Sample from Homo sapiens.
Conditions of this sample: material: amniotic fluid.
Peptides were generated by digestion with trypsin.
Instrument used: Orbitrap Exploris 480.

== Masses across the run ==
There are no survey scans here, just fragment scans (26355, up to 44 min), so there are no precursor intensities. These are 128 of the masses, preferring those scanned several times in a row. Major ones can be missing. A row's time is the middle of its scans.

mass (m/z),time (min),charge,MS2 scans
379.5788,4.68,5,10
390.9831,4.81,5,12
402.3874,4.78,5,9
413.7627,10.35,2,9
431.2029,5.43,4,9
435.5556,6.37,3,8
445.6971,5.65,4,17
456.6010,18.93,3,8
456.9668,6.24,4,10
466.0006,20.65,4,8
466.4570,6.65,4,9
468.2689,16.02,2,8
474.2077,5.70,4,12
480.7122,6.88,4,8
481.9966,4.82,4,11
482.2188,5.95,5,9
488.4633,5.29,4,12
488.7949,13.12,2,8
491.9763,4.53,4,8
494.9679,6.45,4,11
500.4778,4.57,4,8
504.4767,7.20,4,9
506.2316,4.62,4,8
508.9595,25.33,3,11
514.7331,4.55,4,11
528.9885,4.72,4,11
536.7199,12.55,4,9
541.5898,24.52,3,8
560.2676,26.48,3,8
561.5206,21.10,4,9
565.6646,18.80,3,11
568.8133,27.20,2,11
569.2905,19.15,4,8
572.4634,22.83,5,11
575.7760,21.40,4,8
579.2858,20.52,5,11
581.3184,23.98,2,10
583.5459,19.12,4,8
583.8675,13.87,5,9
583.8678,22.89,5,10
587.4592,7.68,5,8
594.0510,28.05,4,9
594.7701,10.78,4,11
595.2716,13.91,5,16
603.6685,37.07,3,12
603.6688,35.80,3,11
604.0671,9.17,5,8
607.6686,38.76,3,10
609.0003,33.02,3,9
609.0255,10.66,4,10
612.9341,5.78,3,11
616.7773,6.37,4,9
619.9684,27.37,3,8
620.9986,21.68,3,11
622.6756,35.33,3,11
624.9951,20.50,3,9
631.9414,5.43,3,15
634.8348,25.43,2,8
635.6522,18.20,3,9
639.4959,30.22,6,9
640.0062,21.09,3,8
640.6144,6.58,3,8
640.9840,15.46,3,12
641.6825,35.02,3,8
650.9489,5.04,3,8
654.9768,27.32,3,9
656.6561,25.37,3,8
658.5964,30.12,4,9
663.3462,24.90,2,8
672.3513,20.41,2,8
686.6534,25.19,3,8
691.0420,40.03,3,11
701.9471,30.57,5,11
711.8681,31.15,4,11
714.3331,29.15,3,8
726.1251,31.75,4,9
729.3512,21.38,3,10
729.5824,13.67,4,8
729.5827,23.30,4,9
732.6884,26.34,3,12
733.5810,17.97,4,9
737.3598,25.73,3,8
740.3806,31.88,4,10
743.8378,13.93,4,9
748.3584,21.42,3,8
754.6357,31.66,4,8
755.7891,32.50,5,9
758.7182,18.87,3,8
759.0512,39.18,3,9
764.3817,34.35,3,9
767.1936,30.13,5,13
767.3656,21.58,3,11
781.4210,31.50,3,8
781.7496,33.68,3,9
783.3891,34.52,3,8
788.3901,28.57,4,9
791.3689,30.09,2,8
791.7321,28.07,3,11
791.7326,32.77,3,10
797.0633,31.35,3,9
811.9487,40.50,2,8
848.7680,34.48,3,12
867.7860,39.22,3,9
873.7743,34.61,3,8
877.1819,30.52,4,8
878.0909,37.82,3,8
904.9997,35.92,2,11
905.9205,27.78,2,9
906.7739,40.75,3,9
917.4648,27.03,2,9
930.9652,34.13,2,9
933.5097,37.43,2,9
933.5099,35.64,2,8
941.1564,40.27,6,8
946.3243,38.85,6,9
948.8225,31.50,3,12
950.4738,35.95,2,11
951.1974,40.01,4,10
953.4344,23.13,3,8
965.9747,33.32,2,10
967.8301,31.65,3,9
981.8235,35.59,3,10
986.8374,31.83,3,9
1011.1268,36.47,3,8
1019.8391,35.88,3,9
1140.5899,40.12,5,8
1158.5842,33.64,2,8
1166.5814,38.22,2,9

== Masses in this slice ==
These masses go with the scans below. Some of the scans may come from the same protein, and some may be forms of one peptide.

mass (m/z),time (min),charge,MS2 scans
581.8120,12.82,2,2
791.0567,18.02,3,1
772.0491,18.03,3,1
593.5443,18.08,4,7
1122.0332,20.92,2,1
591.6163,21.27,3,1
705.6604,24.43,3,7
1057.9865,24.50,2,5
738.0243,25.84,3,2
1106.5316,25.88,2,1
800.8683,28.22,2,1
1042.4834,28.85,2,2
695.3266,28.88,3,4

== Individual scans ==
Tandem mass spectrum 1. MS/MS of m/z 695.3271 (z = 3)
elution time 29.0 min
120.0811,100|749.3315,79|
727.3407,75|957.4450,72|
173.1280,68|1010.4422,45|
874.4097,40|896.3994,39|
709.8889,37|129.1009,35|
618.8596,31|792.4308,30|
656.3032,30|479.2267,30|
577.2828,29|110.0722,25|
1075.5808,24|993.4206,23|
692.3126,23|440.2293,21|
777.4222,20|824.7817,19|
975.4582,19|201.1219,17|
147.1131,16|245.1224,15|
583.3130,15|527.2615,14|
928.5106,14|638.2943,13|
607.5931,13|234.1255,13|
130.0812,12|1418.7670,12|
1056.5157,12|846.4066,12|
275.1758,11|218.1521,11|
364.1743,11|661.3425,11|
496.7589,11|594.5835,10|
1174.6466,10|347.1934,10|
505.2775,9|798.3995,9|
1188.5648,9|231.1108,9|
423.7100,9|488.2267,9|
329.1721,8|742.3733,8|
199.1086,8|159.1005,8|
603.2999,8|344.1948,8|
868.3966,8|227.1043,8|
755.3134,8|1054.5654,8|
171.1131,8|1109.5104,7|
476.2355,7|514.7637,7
Candidate: [+26.0157]-LYHSEAFTVNFGDTEEAK
ID confidence: 85%
Assigned peaks: 110.0722 [imm(H)] | 120.0811 [imm(F)] | 129.1009 [y1-18] | 147.1131 [y1] | 201.1219 [y2-17] | 218.1521 [y2] | 275.1758 [a2] | 347.1934 [y3] | 364.1743 [b6^2] | 440.2293 [b3] | 476.2355 [y4] | 479.2267 [b8-18^2] | 527.2615 [b4] | 577.2828 [y5] | 638.2943 [b5-18] | 656.3032 [b5] | 692.3126 [y6] | 727.3407 [b6] | 749.3315 [y7] | 874.4097 [b7] | 896.3994 [y8] | 957.4450 [b8-18] | 975.4582 [b8] | 993.4206 [y9-17] | 1010.4422 [y9] | 1056.5157 [b9-18] | 1109.5104 [y10] | 1188.5648 [b10]

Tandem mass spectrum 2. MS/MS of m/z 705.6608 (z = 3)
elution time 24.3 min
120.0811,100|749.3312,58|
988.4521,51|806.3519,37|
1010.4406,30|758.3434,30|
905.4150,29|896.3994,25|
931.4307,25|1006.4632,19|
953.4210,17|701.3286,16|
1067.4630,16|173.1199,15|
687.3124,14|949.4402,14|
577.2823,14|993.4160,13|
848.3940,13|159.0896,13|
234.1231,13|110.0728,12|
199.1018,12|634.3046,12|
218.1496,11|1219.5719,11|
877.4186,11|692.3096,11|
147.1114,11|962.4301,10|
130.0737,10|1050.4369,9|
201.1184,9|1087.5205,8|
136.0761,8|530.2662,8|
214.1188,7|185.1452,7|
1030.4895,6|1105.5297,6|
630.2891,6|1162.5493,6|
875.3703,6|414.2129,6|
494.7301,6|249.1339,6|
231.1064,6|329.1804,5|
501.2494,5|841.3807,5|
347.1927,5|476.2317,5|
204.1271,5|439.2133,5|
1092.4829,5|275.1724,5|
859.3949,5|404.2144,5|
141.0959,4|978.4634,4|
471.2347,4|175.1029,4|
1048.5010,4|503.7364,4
Candidate: LYHSE[+57.0215]AFTVNFGDTEEAK
ID confidence: 35%
Competing matches: LYH[+57.0215]SEAFTVNFGDTEEAK [25%]; [+57.0215]-LYHSEAFTVNFGDTEEAK [5%]
Assigned peaks (best match): 110.0728 [imm(H)] | 120.0811 [imm(F)] | 136.0761 [imm(Y)] | 147.1114 [y1] | 214.1188 [VN internal] | 218.1496 [y2] | 329.1804 [y3-18] | 347.1927 [y3] | 414.2129 [b3] | 476.2317 [y4] | 494.7301 [b8-18^2] | 501.2494 [b4] | 503.7364 [b8^2] | 577.2823 [y5] | 687.3124 [b5] | 692.3096 [y6] | 749.3312 [y7] | 758.3434 [b6] | 877.4186 [a7] | 896.3994 [y8] | 905.4150 [b7] | 978.4634 [a8] | 988.4521 [b8-18] | 993.4160 [y9-17] | 1006.4632 [b8] | 1010.4406 [y9] | 1087.5205 [b9-18] | 1092.4829 [y10-17] | 1105.5297 [b9] | 1219.5719 [b10]

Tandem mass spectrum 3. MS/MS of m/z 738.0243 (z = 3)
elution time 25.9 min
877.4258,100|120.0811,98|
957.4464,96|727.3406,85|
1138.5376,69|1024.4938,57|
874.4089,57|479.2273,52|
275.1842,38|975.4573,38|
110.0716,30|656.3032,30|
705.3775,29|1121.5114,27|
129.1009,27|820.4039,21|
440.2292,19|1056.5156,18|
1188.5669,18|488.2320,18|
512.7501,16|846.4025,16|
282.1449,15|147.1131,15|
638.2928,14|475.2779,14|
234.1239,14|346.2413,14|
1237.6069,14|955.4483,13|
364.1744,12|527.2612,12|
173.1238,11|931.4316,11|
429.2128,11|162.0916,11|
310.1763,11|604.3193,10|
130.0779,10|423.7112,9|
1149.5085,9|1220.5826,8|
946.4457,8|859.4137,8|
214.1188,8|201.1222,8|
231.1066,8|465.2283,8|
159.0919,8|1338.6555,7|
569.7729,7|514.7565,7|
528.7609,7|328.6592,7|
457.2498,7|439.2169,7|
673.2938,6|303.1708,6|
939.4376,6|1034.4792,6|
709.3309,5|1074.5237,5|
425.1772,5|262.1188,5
Compared with scan 1, the neutral mass is about 128.09 Da heavier. The peaks in common include scan 1's b4, b5, b6, b6^2, b7, b8, b10 and y1. Moved by the same mass: that scan's y2 to 346.2413 (y3 here), y5 to 705.3775 (y6 here), y6 to 820.4039 (y7 here), y7 to 877.4258 (y8 here), y8 to 1024.4938 (y9 here).
Candidate: [+26.0157]-LYHSEAFTVNFGDTEEAKK
ID confidence: 90%
Assigned peaks: 110.0716 [imm(H)] | 120.0811 [imm(F)] | 129.1009 [y1-18] | 147.1131 [y1] | 201.1222 [TV internal] | 214.1188 [VN internal] | 234.1239 [NF-28 internal] | 262.1188 [NF internal] | 303.1708 [b2] | 328.6592 [b5^2] | 346.2413 [y3] | 364.1744 [b6^2] | 425.1772 [HSEA internal] | 439.2169 [y8^2] | 440.2292 [b3] | 479.2273 [b8-18^2] | 488.2320 [b8^2] | 512.7501 [y9^2] | 527.2612 [b4] | 528.7609 [b9-18^2] | 569.7729 [y10^2] | 638.2928 [b5-18] | 656.3032 [b5] | 705.3775 [y6] | 709.3309 [b6-18] | 727.3406 [b6] | 820.4039 [y7] | 859.4137 [y8-18] | 874.4089 [b7] | 877.4258 [y8] | 946.4457 [y17-18^2] | 955.4483 [y17^2] | 957.4464 [b8-18] | 975.4573 [b8] | 1024.4938 [y9] | 1056.5156 [b9-18] | 1074.5237 [b9] | 1121.5114 [y10-17] | 1138.5376 [y10] | 1188.5669 [b10] | 1220.5826 [y11-17] | 1237.6069 [y11] | 1338.6555 [y12]

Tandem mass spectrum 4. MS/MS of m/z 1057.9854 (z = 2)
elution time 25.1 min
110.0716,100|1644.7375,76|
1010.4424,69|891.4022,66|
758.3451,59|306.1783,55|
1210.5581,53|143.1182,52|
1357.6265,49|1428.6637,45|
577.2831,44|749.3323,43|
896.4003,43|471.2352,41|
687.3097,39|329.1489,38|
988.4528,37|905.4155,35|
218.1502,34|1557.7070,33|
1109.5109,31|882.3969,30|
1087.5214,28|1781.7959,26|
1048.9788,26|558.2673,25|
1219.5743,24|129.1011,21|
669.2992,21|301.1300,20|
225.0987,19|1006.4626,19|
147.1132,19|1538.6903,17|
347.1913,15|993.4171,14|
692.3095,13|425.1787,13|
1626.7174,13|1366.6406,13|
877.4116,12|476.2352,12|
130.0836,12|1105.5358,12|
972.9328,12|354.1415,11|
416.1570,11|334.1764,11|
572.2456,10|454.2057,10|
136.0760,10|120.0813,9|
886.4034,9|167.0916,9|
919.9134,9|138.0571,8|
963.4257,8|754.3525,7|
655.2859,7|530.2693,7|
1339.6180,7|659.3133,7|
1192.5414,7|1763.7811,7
Relative to scan 1, the neutral mass is about 31.00 Da heavier. The peaks in common include that scan's y3, y4, y5, y6, y7, y8, y9 and y10. Shifted by that mass: that scan's b3 to 471.2352, b4 to 558.2673, b5 to 687.3097, b6 to 758.3451, b7 to 905.4155.
Candidate: [+57.0215]-LYHSEAFTVNFGDTEEAK
ID confidence: 90%
Assigned peaks: 110.0716 [imm(H)] | 120.0813 [imm(F)] | 129.1011 [y1-18] | 136.0760 [imm(Y)] | 143.1182 [a1] | 147.1132 [y1] | 218.1502 [y2] | 225.0987 [HS internal] | 301.1300 [YH internal] | 306.1783 [a2] | 334.1764 [b2] | 347.1913 [y3] | 354.1415 [HSE internal] | 425.1787 [HSEA internal] | 471.2352 [b3] | 476.2352 [y4] | 530.2693 [a4] | 558.2673 [b4] | 577.2831 [y5] | 659.3133 [a5] | 669.2992 [b5-18] | 687.3097 [b5] | 692.3095 [y6] | 749.3323 [y7] | 758.3451 [b6] | 882.3969 [y16-18^2] | 891.4022 [y16^2] | 896.4003 [y8] | 905.4155 [b7] | 972.9328 [y17^2] | 988.4528 [b8-18] | 993.4171 [y9-17] | 1006.4626 [b8] | 1010.4424 [y9] | 1048.9788 [p-18^2] | 1087.5214 [b9-18] | 1105.5358 [b9] | 1109.5109 [y10] | 1192.5414 [y11-18] | 1210.5581 [y11] | 1219.5743 [b10] | 1339.6180 [y12-18] | 1357.6265 [y12] | 1366.6406 [b11] | 1428.6637 [y13] | 1538.6903 [b13] | 1557.7070 [y14] | 1626.7174 [y15-18] | 1644.7375 [y15] | 1763.7811 [y16-18] | 1781.7959 [y16]

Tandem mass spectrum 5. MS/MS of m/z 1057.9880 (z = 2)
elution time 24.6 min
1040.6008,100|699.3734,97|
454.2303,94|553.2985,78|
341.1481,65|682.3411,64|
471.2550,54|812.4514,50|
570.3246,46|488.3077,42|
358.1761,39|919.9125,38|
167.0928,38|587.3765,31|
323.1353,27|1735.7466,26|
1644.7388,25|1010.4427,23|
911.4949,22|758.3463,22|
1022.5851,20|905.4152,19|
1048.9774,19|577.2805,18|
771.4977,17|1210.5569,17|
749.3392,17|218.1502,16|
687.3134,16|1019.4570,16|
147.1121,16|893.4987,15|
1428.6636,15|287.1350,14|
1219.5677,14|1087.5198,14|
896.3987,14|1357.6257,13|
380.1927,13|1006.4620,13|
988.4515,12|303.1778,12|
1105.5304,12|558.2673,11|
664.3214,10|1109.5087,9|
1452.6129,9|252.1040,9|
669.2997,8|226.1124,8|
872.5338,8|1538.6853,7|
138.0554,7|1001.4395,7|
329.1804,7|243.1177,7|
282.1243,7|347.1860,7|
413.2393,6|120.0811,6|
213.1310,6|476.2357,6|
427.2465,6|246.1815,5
The same neutral mass and time as scan 4, whose y7, y8, y9, y10, y11, y12, y13 and y15 recur. So it is probably the same peptide, though this scan can't settle it alone.
Candidate: not identified

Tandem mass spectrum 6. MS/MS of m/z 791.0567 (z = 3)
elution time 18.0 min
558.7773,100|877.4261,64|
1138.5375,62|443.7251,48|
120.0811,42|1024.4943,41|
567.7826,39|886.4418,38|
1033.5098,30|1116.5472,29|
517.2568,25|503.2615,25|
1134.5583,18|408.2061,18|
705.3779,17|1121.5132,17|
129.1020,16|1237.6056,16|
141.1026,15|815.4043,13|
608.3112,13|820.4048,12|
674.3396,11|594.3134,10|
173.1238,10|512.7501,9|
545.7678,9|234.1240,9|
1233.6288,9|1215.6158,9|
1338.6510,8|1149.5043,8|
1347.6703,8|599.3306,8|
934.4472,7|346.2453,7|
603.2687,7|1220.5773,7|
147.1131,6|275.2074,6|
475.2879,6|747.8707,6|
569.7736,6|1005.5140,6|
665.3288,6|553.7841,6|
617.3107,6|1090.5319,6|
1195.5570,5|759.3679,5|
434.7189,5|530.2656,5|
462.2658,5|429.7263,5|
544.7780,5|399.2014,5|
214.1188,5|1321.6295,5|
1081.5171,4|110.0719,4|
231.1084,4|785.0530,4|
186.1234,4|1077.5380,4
Relative to scan 3, this peptide measures about 159.10 Da heavier. Shared peaks include scan 3's y7, y8, y9, y9^2, y10, y10^2, y11 and y12. Shifted by that mass, divided by the ion's charge: that scan's b3 to 599.3306 (b4 here), b5 to 815.4043 (b6 here), b5^2 to 408.2061 (b6^2 here), b6 to 886.4418 (b7 here), b6^2 to 443.7251 (b7^2 here).
Candidate: [+57.0215]-KLYHSEAFTVNFGDTEEAKK
ID confidence: 65%
Competing matches: K[+57.0215]LYHSEAFTVNFGDTEEAKK [20%]
Assigned peaks (best match): 110.0719 [imm(H)] | 120.0811 [imm(F)] | 129.1020 [y1-18] | 141.1026 [b2-18^2] | 147.1131 [y1] | 186.1234 [b1] | 214.1188 [VN internal] | 275.2074 [y2] | 346.2453 [y3] | 399.2014 [b6-18^2] | 408.2061 [b6^2] | 434.7189 [b7-18^2] | 443.7251 [b7^2] | 475.2879 [y4] | 512.7501 [y9^2] | 517.2568 [b8^2] | 558.7773 [b9-18^2] | 567.7826 [b9^2] | 569.7736 [y10^2] | 599.3306 [b4] | 608.3112 [b10-18^2] | 617.3107 [b10^2] | 665.3288 [b11-18^2] | 674.3396 [b11^2] | 705.3779 [y6] | 747.8707 [b12^2] | 785.0530 [p-18^3] | 815.4043 [b6] | 820.4048 [y7] | 877.4261 [y8] | 886.4418 [b7] | 1005.5140 [a8] | 1024.4943 [y9] | 1033.5098 [b8] | 1116.5472 [b9-18] | 1121.5132 [y10-17] | 1134.5583 [b9] | 1138.5375 [y10] | 1215.6158 [b10-18] | 1220.5773 [y11-17] | 1233.6288 [b10] | 1237.6056 [y11] | 1321.6295 [y12-17] | 1338.6510 [y12] | 1347.6703 [b11]

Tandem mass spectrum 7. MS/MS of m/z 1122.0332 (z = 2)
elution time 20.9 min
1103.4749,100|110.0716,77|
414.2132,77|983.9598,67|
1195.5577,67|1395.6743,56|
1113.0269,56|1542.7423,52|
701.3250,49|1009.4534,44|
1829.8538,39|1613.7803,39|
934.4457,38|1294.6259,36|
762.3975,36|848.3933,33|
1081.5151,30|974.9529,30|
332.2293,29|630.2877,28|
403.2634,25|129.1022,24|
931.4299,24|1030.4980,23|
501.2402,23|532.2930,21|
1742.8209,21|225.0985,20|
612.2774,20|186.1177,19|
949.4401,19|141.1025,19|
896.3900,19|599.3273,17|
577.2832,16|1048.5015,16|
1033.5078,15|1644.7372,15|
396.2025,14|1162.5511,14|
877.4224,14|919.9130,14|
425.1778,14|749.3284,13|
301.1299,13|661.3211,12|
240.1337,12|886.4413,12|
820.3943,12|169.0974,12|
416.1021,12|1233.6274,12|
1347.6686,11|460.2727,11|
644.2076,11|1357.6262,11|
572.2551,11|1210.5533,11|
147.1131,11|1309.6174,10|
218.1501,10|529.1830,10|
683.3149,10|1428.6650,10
Candidate: LYHSEAFTVNFGDTEEAK[+57.0215]K
ID confidence: 90%
Assigned peaks: 110.0716 [imm(H)] | 129.1022 [y1-18] | 147.1131 [y1] | 225.0985 [HS internal] | 301.1299 [YH internal] | 332.2293 [y2] | 396.2025 [b3-18] | 403.2634 [y3] | 414.2132 [b3] | 425.1778 [HSEA internal] | 501.2402 [b4] | 612.2774 [b5-18] | 630.2877 [b5] | 683.3149 [b6-18] | 701.3250 [b6] | 762.3975 [y6] | 820.3943 [a7] | 848.3933 [b7] | 877.4224 [y7] | 931.4299 [b8-18] | 934.4457 [y8] | 949.4401 [b8] | 974.9529 [y17-18^2] | 983.9598 [y17^2] | 1030.4980 [b9-18] | 1048.5015 [b9] | 1081.5151 [y9] | 1113.0269 [p-18^2] | 1162.5511 [b10] | 1195.5577 [y10] | 1294.6259 [y11] | 1309.6174 [b11] | 1395.6743 [y12] | 1542.7423 [y13] | 1613.7803 [y14] | 1742.8209 [y15] | 1829.8538 [y16]

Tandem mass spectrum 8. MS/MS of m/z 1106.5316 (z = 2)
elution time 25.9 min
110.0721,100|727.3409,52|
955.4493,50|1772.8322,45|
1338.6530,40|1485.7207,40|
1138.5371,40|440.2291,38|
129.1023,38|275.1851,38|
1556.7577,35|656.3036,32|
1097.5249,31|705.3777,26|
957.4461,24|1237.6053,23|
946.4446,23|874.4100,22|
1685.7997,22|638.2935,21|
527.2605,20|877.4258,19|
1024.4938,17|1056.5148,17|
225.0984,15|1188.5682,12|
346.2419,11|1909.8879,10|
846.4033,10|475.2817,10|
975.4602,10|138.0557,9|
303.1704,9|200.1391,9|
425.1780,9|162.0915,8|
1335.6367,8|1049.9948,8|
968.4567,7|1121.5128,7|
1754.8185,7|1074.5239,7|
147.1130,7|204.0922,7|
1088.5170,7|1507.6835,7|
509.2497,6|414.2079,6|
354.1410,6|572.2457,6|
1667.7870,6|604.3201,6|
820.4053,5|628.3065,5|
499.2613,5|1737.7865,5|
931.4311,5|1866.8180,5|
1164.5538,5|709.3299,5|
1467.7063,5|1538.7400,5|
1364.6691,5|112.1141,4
Same neutral mass as scan 3, in a different charge state and at about the same time. The peaks in common include that scan's y6, y7, y8, y9, y10, y11, y12 and y17^2.
Candidate: [+26.0157]-LYHSEAFTVNFGDTEEAKK
ID confidence: 90%
Assigned peaks: 110.0721 [imm(H)] | 112.1141 [a1] | 129.1023 [y1-18] | 147.1130 [y1] | 200.1391 [AK internal] | 225.0984 [HS internal] | 303.1704 [b2] | 346.2419 [y3] | 354.1410 [HSE internal] | 425.1780 [HSEA internal] | 440.2291 [b3] | 509.2497 [b4-18] | 527.2605 [b4] | 628.3065 [a5] | 638.2935 [b5-18] | 656.3036 [b5] | 705.3777 [y6] | 709.3299 [b6-18] | 727.3409 [b6] | 820.4053 [y7] | 874.4100 [b7] | 877.4258 [y8] | 946.4446 [y17-18^2] | 955.4493 [y17^2] | 957.4461 [b8-18] | 975.4602 [b8] | 1024.4938 [y9] | 1056.5148 [b9-18] | 1074.5239 [b9] | 1097.5249 [p-18^2] | 1121.5128 [y10-17] | 1138.5371 [y10] | 1188.5682 [b10] | 1237.6053 [y11] | 1335.6367 [b11] | 1338.6530 [y12] | 1467.7063 [y13-18] | 1485.7207 [y13] | 1507.6835 [b13] | 1538.7400 [y14-18] | 1556.7577 [y14] | 1667.7870 [y15-18] | 1685.7997 [y15] | 1737.7865 [b15] | 1754.8185 [y16-18] | 1772.8322 [y16] | 1866.8180 [b16] | 1909.8879 [y17]

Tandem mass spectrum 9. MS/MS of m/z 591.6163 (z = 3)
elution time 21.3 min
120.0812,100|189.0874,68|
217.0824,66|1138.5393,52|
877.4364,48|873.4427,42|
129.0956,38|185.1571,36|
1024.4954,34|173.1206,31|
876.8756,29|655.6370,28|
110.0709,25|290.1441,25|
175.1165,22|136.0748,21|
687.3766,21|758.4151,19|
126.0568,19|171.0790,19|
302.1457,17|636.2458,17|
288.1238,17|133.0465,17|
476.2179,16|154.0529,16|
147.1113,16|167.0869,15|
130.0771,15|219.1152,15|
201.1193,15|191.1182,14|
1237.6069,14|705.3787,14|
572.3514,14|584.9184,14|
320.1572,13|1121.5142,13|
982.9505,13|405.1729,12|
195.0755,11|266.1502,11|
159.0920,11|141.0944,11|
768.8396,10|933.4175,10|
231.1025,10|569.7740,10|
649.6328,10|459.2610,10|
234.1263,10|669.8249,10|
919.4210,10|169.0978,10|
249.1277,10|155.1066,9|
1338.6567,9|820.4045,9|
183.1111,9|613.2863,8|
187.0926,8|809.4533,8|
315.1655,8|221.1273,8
Compared with scan 8, the neutral mass is about 439.22 Da lighter. Shared peaks include scan 8's y1, y6, y7, y9, y10, y11 and y12. Shifted by that mass: that scan's b5 to 217.0824 (b2 here).
Candidate: SEAFTVNFGDTEEAKK
ID confidence: 99%
Assigned peaks: 120.0812 [imm(F)] | 147.1113 [y1] | 189.0874 [a2] | 217.0824 [b2] | 315.1655 [TVN internal] | 569.7740 [y10^2] | 669.8249 [y12^2] | 705.3787 [y6] | 820.4045 [y7] | 1024.4954 [y9] | 1121.5142 [y10-17] | 1138.5393 [y10] | 1237.6069 [y11] | 1338.6567 [y12]

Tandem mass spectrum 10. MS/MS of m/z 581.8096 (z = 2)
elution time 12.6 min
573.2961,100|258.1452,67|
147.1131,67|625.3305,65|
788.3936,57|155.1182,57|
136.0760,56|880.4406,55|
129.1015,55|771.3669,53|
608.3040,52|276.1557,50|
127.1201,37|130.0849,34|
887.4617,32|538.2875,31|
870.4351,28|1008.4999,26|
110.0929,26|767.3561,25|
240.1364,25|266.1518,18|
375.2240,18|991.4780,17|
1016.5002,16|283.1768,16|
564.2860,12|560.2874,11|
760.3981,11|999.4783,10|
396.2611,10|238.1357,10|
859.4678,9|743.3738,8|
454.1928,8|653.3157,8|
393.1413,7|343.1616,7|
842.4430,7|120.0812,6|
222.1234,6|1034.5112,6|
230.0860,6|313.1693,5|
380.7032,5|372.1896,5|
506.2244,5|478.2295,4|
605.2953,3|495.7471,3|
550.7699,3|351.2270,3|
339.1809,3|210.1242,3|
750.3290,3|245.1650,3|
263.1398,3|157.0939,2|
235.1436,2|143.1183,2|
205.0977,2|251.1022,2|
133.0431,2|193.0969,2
Candidate: [+26.0157]-KQINDYVEK
ID confidence: 90%
Assigned peaks: 129.1015 [y1-18] | 130.0849 [y1-17] | 136.0760 [imm(Y)] | 147.1131 [y1] | 155.1182 [b1] | 235.1436 [YV-28 internal] | 258.1452 [y2-18] | 263.1398 [YV internal] | 266.1518 [b2-17] | 276.1557 [y2] | 283.1768 [b2] | 313.1693 [b5^2] | 343.1616 [IND internal] | 375.2240 [y3] | 393.1413 [NDY internal] | 396.2611 [b3] | 495.7471 [y8-18^2] | 506.2244 [INDY internal] | 538.2875 [y4] | 573.2961 [p-17^2] | 608.3040 [b5-17] | 625.3305 [b5] | 653.3157 [y5] | 750.3290 [y6-17] | 760.3981 [a6] | 767.3561 [y6] | 771.3669 [b6-17] | 788.3936 [b6] | 859.4678 [a7] | 870.4351 [b7-17] | 880.4406 [y7] | 887.4617 [b7] | 991.4780 [y8-17] | 999.4783 [b8-17] | 1008.4999 [y8] | 1016.5002 [b8]

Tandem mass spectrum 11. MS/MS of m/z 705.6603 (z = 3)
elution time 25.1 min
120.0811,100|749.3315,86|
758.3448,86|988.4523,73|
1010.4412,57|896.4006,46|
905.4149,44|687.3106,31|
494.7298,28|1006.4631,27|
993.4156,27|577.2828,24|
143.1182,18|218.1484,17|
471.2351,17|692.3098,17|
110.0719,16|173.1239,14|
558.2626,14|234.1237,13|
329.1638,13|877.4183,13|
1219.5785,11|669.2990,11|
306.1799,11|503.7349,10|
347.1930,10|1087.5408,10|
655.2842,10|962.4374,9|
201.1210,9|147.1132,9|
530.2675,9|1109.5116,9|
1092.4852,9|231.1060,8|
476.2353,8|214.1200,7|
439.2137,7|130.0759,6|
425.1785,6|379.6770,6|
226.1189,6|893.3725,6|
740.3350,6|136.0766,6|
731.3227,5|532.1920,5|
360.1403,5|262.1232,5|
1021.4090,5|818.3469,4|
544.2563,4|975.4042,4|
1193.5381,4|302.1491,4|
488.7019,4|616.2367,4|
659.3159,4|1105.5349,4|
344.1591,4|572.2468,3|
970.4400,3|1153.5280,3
The same neutral mass as scan 4, at another charge and at about the same time. The peaks in common include that scan's y3, y4, y5, y6, y7, y8, y9 and y10.
Candidate: [+57.0215]-LYHSEAFTVNFGDTEEAK
ID confidence: 50%
Competing matches: LYH[+57.0215]SEAFTVNFGDTEEAK [20%]
Assigned peaks (best match): 110.0719 [imm(H)] | 120.0811 [imm(F)] | 136.0766 [imm(Y)] | 143.1182 [a1] | 147.1132 [y1] | 201.1210 [y2-17] | 214.1200 [VN internal] | 218.1484 [y2] | 306.1799 [a2] | 344.1591 [b5^2] | 347.1930 [y3] | 360.1403 [TEE internal] | 379.6770 [b6^2] | 425.1785 [HSEA internal] | 471.2351 [b3] | 476.2353 [y4] | 494.7298 [b8-18^2] | 503.7349 [b8^2] | 558.2626 [b4] | 577.2828 [y5] | 659.3159 [a5] | 669.2990 [b5-18] | 687.3106 [b5] | 692.3098 [y6] | 731.3227 [y7-18] | 740.3350 [b6-18] | 749.3315 [y7] | 758.3448 [b6] | 877.4183 [a7] | 896.4006 [y8] | 905.4149 [b7] | 988.4523 [b8-18] | 993.4156 [y9-17] | 1006.4631 [b8] | 1010.4412 [y9] | 1092.4852 [y10-17] | 1105.5349 [b9] | 1109.5116 [y10] | 1193.5381 [y11-17] | 1219.5785 [b10]

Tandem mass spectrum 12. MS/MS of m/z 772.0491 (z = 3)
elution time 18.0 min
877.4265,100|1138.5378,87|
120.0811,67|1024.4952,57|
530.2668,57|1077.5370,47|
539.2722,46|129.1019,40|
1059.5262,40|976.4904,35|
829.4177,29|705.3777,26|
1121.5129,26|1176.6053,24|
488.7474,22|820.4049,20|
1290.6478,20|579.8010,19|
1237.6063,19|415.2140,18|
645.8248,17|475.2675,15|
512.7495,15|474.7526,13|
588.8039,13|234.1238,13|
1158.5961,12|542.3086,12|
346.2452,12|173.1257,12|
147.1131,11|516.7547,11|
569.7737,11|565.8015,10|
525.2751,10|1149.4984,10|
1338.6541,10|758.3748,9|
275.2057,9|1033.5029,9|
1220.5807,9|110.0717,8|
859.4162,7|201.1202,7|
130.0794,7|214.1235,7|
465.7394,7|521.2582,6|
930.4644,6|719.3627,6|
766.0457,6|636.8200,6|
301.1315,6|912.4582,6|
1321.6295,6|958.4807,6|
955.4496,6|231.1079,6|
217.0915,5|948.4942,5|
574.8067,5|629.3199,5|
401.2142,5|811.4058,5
Relative to scan 9, the neutral mass is about 541.30 Da heavier. The peaks in common include that scan's y1, y6, y7, y9, y10, y10^2, y11 and y12.
Candidate: KLYHSEAFTVNFGDTEEAKK
ID confidence: 99%
Assigned peaks: 110.0717 [imm(H)] | 120.0811 [imm(F)] | 129.1019 [y1-18] | 147.1131 [y1] | 275.2057 [y2] | 301.1315 [YH internal] | 346.2452 [y3] | 415.2140 [b7^2] | 488.7474 [b8^2] | 512.7495 [y9^2] | 530.2668 [b9-18^2] | 539.2722 [b9^2] | 542.3086 [b4] | 569.7737 [y10^2] | 579.8010 [b10-18^2] | 588.8039 [b10^2] | 636.8200 [b11-18^2] | 645.8248 [b11^2] | 705.3777 [y6] | 719.3627 [b12^2] | 766.0457 [p-18^3] | 811.4058 [b7-18] | 820.4049 [y7] | 829.4177 [b7] | 859.4162 [y8-18] | 877.4265 [y8] | 948.4942 [a8] | 955.4496 [y17^2] | 958.4807 [b8-18] | 976.4904 [b8] | 1024.4952 [y9] | 1059.5262 [b9-18] | 1077.5370 [b9] | 1121.5129 [y10-17] | 1138.5378 [y10] | 1158.5961 [b10-18] | 1176.6053 [b10] | 1220.5807 [y11-17] | 1237.6063 [y11] | 1290.6478 [b11] | 1321.6295 [y12-17] | 1338.6541 [y12]

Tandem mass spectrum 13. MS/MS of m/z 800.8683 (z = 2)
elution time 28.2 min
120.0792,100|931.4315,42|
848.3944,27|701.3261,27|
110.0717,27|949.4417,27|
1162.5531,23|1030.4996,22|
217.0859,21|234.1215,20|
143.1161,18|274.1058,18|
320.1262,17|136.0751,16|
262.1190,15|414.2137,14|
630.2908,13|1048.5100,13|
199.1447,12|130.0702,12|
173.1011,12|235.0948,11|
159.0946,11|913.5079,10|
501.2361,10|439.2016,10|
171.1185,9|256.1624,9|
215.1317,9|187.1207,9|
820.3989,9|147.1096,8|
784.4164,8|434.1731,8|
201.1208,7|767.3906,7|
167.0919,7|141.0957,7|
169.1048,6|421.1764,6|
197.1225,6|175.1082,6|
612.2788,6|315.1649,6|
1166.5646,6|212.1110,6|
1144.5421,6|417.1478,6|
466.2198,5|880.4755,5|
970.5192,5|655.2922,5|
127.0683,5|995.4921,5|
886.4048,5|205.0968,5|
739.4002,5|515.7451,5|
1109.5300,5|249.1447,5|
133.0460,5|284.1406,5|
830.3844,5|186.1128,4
Against scan 7, the neutral mass is about 642.33 Da lighter. Shared peaks include scan 7's b3, b5, b6, b7, b8, b9 and b10. Moved by the same mass: scan 7's y7 to 235.0948 (y2 here).
Candidate: LYHSEAFTVNFGDT
ID confidence: 99%
Assigned peaks: 110.0717 [imm(H)] | 120.0792 [imm(F)] | 136.0751 [imm(Y)] | 205.0968 [FG internal] | 234.1215 [NF-28 internal] | 235.0948 [y2] | 262.1190 [NF internal] | 274.1058 [y3-18] | 315.1649 [TVN internal] | 320.1262 [FGD internal] | 414.2137 [b3] | 421.1764 [y4-18] | 466.2198 [b8-18^2] | 612.2788 [b5-18] | 630.2908 [b5] | 701.3261 [b6] | 820.3989 [a7] | 830.3844 [b7-18] | 848.3944 [b7] | 931.4315 [b8-18] | 949.4417 [b8] | 1030.4996 [b9-18] | 1048.5100 [b9] | 1144.5421 [b10-18] | 1162.5531 [b10]

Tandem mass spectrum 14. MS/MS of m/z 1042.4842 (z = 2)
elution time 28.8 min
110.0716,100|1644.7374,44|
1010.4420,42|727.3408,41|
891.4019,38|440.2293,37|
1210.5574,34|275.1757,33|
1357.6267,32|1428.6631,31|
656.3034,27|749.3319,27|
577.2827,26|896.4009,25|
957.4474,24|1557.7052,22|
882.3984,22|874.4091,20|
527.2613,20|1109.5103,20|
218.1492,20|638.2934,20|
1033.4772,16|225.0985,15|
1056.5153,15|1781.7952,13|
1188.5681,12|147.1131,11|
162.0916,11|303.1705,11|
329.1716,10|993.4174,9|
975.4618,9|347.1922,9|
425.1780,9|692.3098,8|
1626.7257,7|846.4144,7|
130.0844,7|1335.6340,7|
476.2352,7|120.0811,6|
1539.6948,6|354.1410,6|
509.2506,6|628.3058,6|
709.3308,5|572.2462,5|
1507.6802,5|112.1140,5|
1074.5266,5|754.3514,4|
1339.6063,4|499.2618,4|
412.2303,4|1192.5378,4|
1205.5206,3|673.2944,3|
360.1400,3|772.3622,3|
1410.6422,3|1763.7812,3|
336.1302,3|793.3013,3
The same neutral mass as scan 1, in a different charge state and at about the same time. Shared peaks include that scan's y3, y4, y5, y6, y7, y8, y9 and y10.
Candidate: [+26.0157]-LYHSEAFTVNFGDTEEAK
ID confidence: 90%
Assigned peaks: 110.0716 [imm(H)] | 112.1140 [a1] | 120.0811 [imm(F)] | 130.0844 [y1-17] | 147.1131 [y1] | 218.1492 [y2] | 225.0985 [HS internal] | 275.1757 [a2] | 303.1705 [b2] | 336.1302 [HSE-18 internal] | 347.1922 [y3] | 354.1410 [HSE internal] | 360.1400 [TEE internal] | 412.2303 [a3] | 425.1780 [HSEA internal] | 440.2293 [b3] | 476.2352 [y4] | 509.2506 [b4-18] | 527.2613 [b4] | 577.2827 [y5] | 628.3058 [a5] | 638.2934 [b5-18] | 656.3034 [b5] | 692.3098 [y6] | 709.3308 [b6-18] | 727.3408 [b6] | 749.3319 [y7] | 754.3514 [b13^2] | 846.4144 [a7] | 874.4091 [b7] | 882.3984 [y16-18^2] | 891.4019 [y16^2] | 896.4009 [y8] | 957.4474 [b8-18] | 975.4618 [b8] | 993.4174 [y9-17] | 1010.4420 [y9] | 1033.4772 [p-18^2] | 1056.5153 [b9-18] | 1074.5266 [b9] | 1109.5103 [y10] | 1188.5681 [b10] | 1192.5378 [y11-18] | 1210.5574 [y11] | 1335.6340 [b11] | 1339.6063 [y12-18] | 1357.6267 [y12] | 1410.6422 [y13-18] | 1428.6631 [y13] | 1507.6802 [b13] | 1539.6948 [y14-18] | 1557.7052 [y14] | 1626.7257 [y15-18] | 1644.7374 [y15] | 1763.7812 [y16-18] | 1781.7952 [y16]

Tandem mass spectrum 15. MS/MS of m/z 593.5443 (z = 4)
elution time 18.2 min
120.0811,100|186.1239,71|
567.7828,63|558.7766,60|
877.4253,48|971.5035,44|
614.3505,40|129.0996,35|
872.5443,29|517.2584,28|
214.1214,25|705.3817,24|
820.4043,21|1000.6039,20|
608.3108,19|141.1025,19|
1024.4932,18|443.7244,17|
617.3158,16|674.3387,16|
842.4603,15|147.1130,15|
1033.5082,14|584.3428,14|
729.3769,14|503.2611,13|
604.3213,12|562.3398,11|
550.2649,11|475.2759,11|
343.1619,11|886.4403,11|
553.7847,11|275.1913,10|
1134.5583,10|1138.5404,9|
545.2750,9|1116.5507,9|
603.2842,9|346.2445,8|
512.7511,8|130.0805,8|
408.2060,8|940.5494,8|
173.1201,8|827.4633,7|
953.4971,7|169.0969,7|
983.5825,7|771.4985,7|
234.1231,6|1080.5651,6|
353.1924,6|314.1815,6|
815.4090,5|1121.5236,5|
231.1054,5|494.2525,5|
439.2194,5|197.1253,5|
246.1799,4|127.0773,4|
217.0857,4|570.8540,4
Compared with scan 12, the neutral mass is about 57.02 Da heavier. The peaks in common include that scan's y1, y3, y6, y7, y8, y9, y9^2 and y10. Shifted by that mass, divided by the ion's charge: scan 12's b7 to 886.4403, b7^2 to 443.7244, b8 to 1033.5082, b8^2 to 517.2584, b9 to 1134.5583.
Candidate: K[+57.0215]LYHSEAFTVNFGDTEEAKK
ID confidence: 60%
Competing matches: [+57.0215]-KLYHSEAFTVNFGDTEEAKK [25%]
Assigned peaks (best match): 120.0811 [imm(F)] | 141.1025 [b2-18^2] | 147.1130 [y1] | 346.2445 [y3] | 353.1924 [y6^2] | 408.2060 [b6^2] | 439.2194 [y8^2] | 443.7244 [b7^2] | 512.7511 [y9^2] | 517.2584 [b8^2] | 558.7766 [b9-18^2] | 567.7828 [b9^2] | 608.3108 [b10-18^2] | 617.3158 [b10^2] | 674.3387 [b11^2] | 705.3817 [y6] | 815.4090 [b6] | 820.4043 [y7] | 877.4253 [y8] | 886.4403 [b7] | 1024.4932 [y9] | 1033.5082 [b8] | 1116.5507 [b9-18] | 1134.5583 [b9] | 1138.5404 [y10]

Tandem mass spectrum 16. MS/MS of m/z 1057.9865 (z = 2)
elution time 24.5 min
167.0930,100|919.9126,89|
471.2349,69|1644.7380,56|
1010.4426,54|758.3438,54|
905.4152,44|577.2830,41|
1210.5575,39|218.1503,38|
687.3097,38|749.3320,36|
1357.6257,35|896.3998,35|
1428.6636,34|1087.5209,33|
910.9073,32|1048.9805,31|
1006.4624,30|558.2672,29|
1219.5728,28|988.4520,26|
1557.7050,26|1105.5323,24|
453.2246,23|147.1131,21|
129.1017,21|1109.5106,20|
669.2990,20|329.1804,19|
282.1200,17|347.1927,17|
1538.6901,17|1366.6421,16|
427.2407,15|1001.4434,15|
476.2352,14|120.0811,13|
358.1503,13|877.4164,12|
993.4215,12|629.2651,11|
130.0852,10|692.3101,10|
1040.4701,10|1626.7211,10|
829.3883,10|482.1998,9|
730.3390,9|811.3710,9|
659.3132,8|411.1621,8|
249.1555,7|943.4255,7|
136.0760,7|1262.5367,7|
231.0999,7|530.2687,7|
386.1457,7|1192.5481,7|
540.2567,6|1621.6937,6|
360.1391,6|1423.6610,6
Same precursor as scan 4. A modification may sit on another residue here, which would move the fragments between the two sites. Recurring here: scan 4's y8, y9, y10, y11, y12, y13, y14 and y15.
Candidate: LYH[+57.0215]SEAFTVNFGDTEEAK
ID confidence: 90%
Assigned peaks: 120.0811 [imm(F)] | 129.1017 [y1-18] | 130.0852 [y1-17] | 136.0760 [imm(Y)] | 147.1131 [y1] | 218.1503 [y2] | 282.1200 [H[+57.0215]S internal] | 329.1804 [y3-18] | 347.1927 [y3] | 358.1503 [YH[+57.0215] internal] | 360.1391 [TEE internal] | 411.1621 [H[+57.0215]SE internal] | 453.2246 [b3-18] | 471.2349 [b3] | 476.2352 [y4] | 482.1998 [H[+57.0215]SEA internal] | 530.2687 [a4] | 540.2567 [b4-18] | 558.2672 [b4] | 577.2830 [y5] | 659.3132 [a5] | 669.2990 [b5-18] | 687.3097 [b5] | 692.3101 [y6] | 749.3320 [y7] | 758.3438 [b6] | 811.3710 [b14-18^2] | 877.4164 [a7] | 896.3998 [y8] | 905.4152 [b7] | 910.9073 [y16-18^2] | 919.9126 [y16^2] | 988.4520 [b8-18] | 993.4215 [y9-17] | 1001.4434 [y17^2] | 1006.4624 [b8] | 1010.4426 [y9] | 1048.9805 [p-18^2] | 1087.5209 [b9-18] | 1105.5323 [b9] | 1109.5106 [y10] | 1192.5481 [y11-18] | 1210.5575 [y11] | 1219.5728 [b10] | 1357.6257 [y12] | 1366.6421 [b11] | 1423.6610 [b12] | 1428.6636 [y13] | 1538.6901 [b13] | 1557.7050 [y14] | 1626.7211 [y15-18] | 1644.7380 [y15]

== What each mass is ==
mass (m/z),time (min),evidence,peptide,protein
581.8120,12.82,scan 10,[+26.0157]-KQINDYVEK,SERPINA1
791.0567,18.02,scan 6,[+57.0215]-KLYHSEAFTVNFGDTEEAKK (site uncertain),SERPINA1
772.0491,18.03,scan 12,KLYHSEAFTVNFGDTEEAKK,SERPINA1
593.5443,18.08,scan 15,K[+57.0215]LYHSEAFTVNFGDTEEAKK (site uncertain),SERPINA1
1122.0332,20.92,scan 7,LYHSEAFTVNFGDTEEAK[+57.0215]K,SERPINA1
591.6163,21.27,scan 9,SEAFTVNFGDTEEAKK,SERPINA1
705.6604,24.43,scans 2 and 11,[+57.0215]-LYHSEAFTVNFGDTEEAK (uncertain),"SERPINA1, if the peptide is right"
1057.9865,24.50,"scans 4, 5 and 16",[+57.0215]-LYHSEAFTVNFGDTEEAK,SERPINA1
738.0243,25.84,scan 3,[+26.0157]-LYHSEAFTVNFGDTEEAKK,SERPINA1
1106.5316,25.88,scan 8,[+26.0157]-LYHSEAFTVNFGDTEEAKK,SERPINA1
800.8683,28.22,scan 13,LYHSEAFTVNFGDT,SERPINA1
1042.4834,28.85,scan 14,[+26.0157]-LYHSEAFTVNFGDTEEAK,SERPINA1
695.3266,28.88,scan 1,[+26.0157]-LYHSEAFTVNFGDTEEAK,SERPINA1

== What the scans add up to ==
- Scans 1, 3, 4, 6, 7, 8, 9, 10, 12, 13, 14, 15 and 16: 6 peptides of Alpha-1-antitrypsin (SERPINA1, P01009). These scans cover residues 160-187 of its 418 residues. Scans 2 and 11 may belong here too.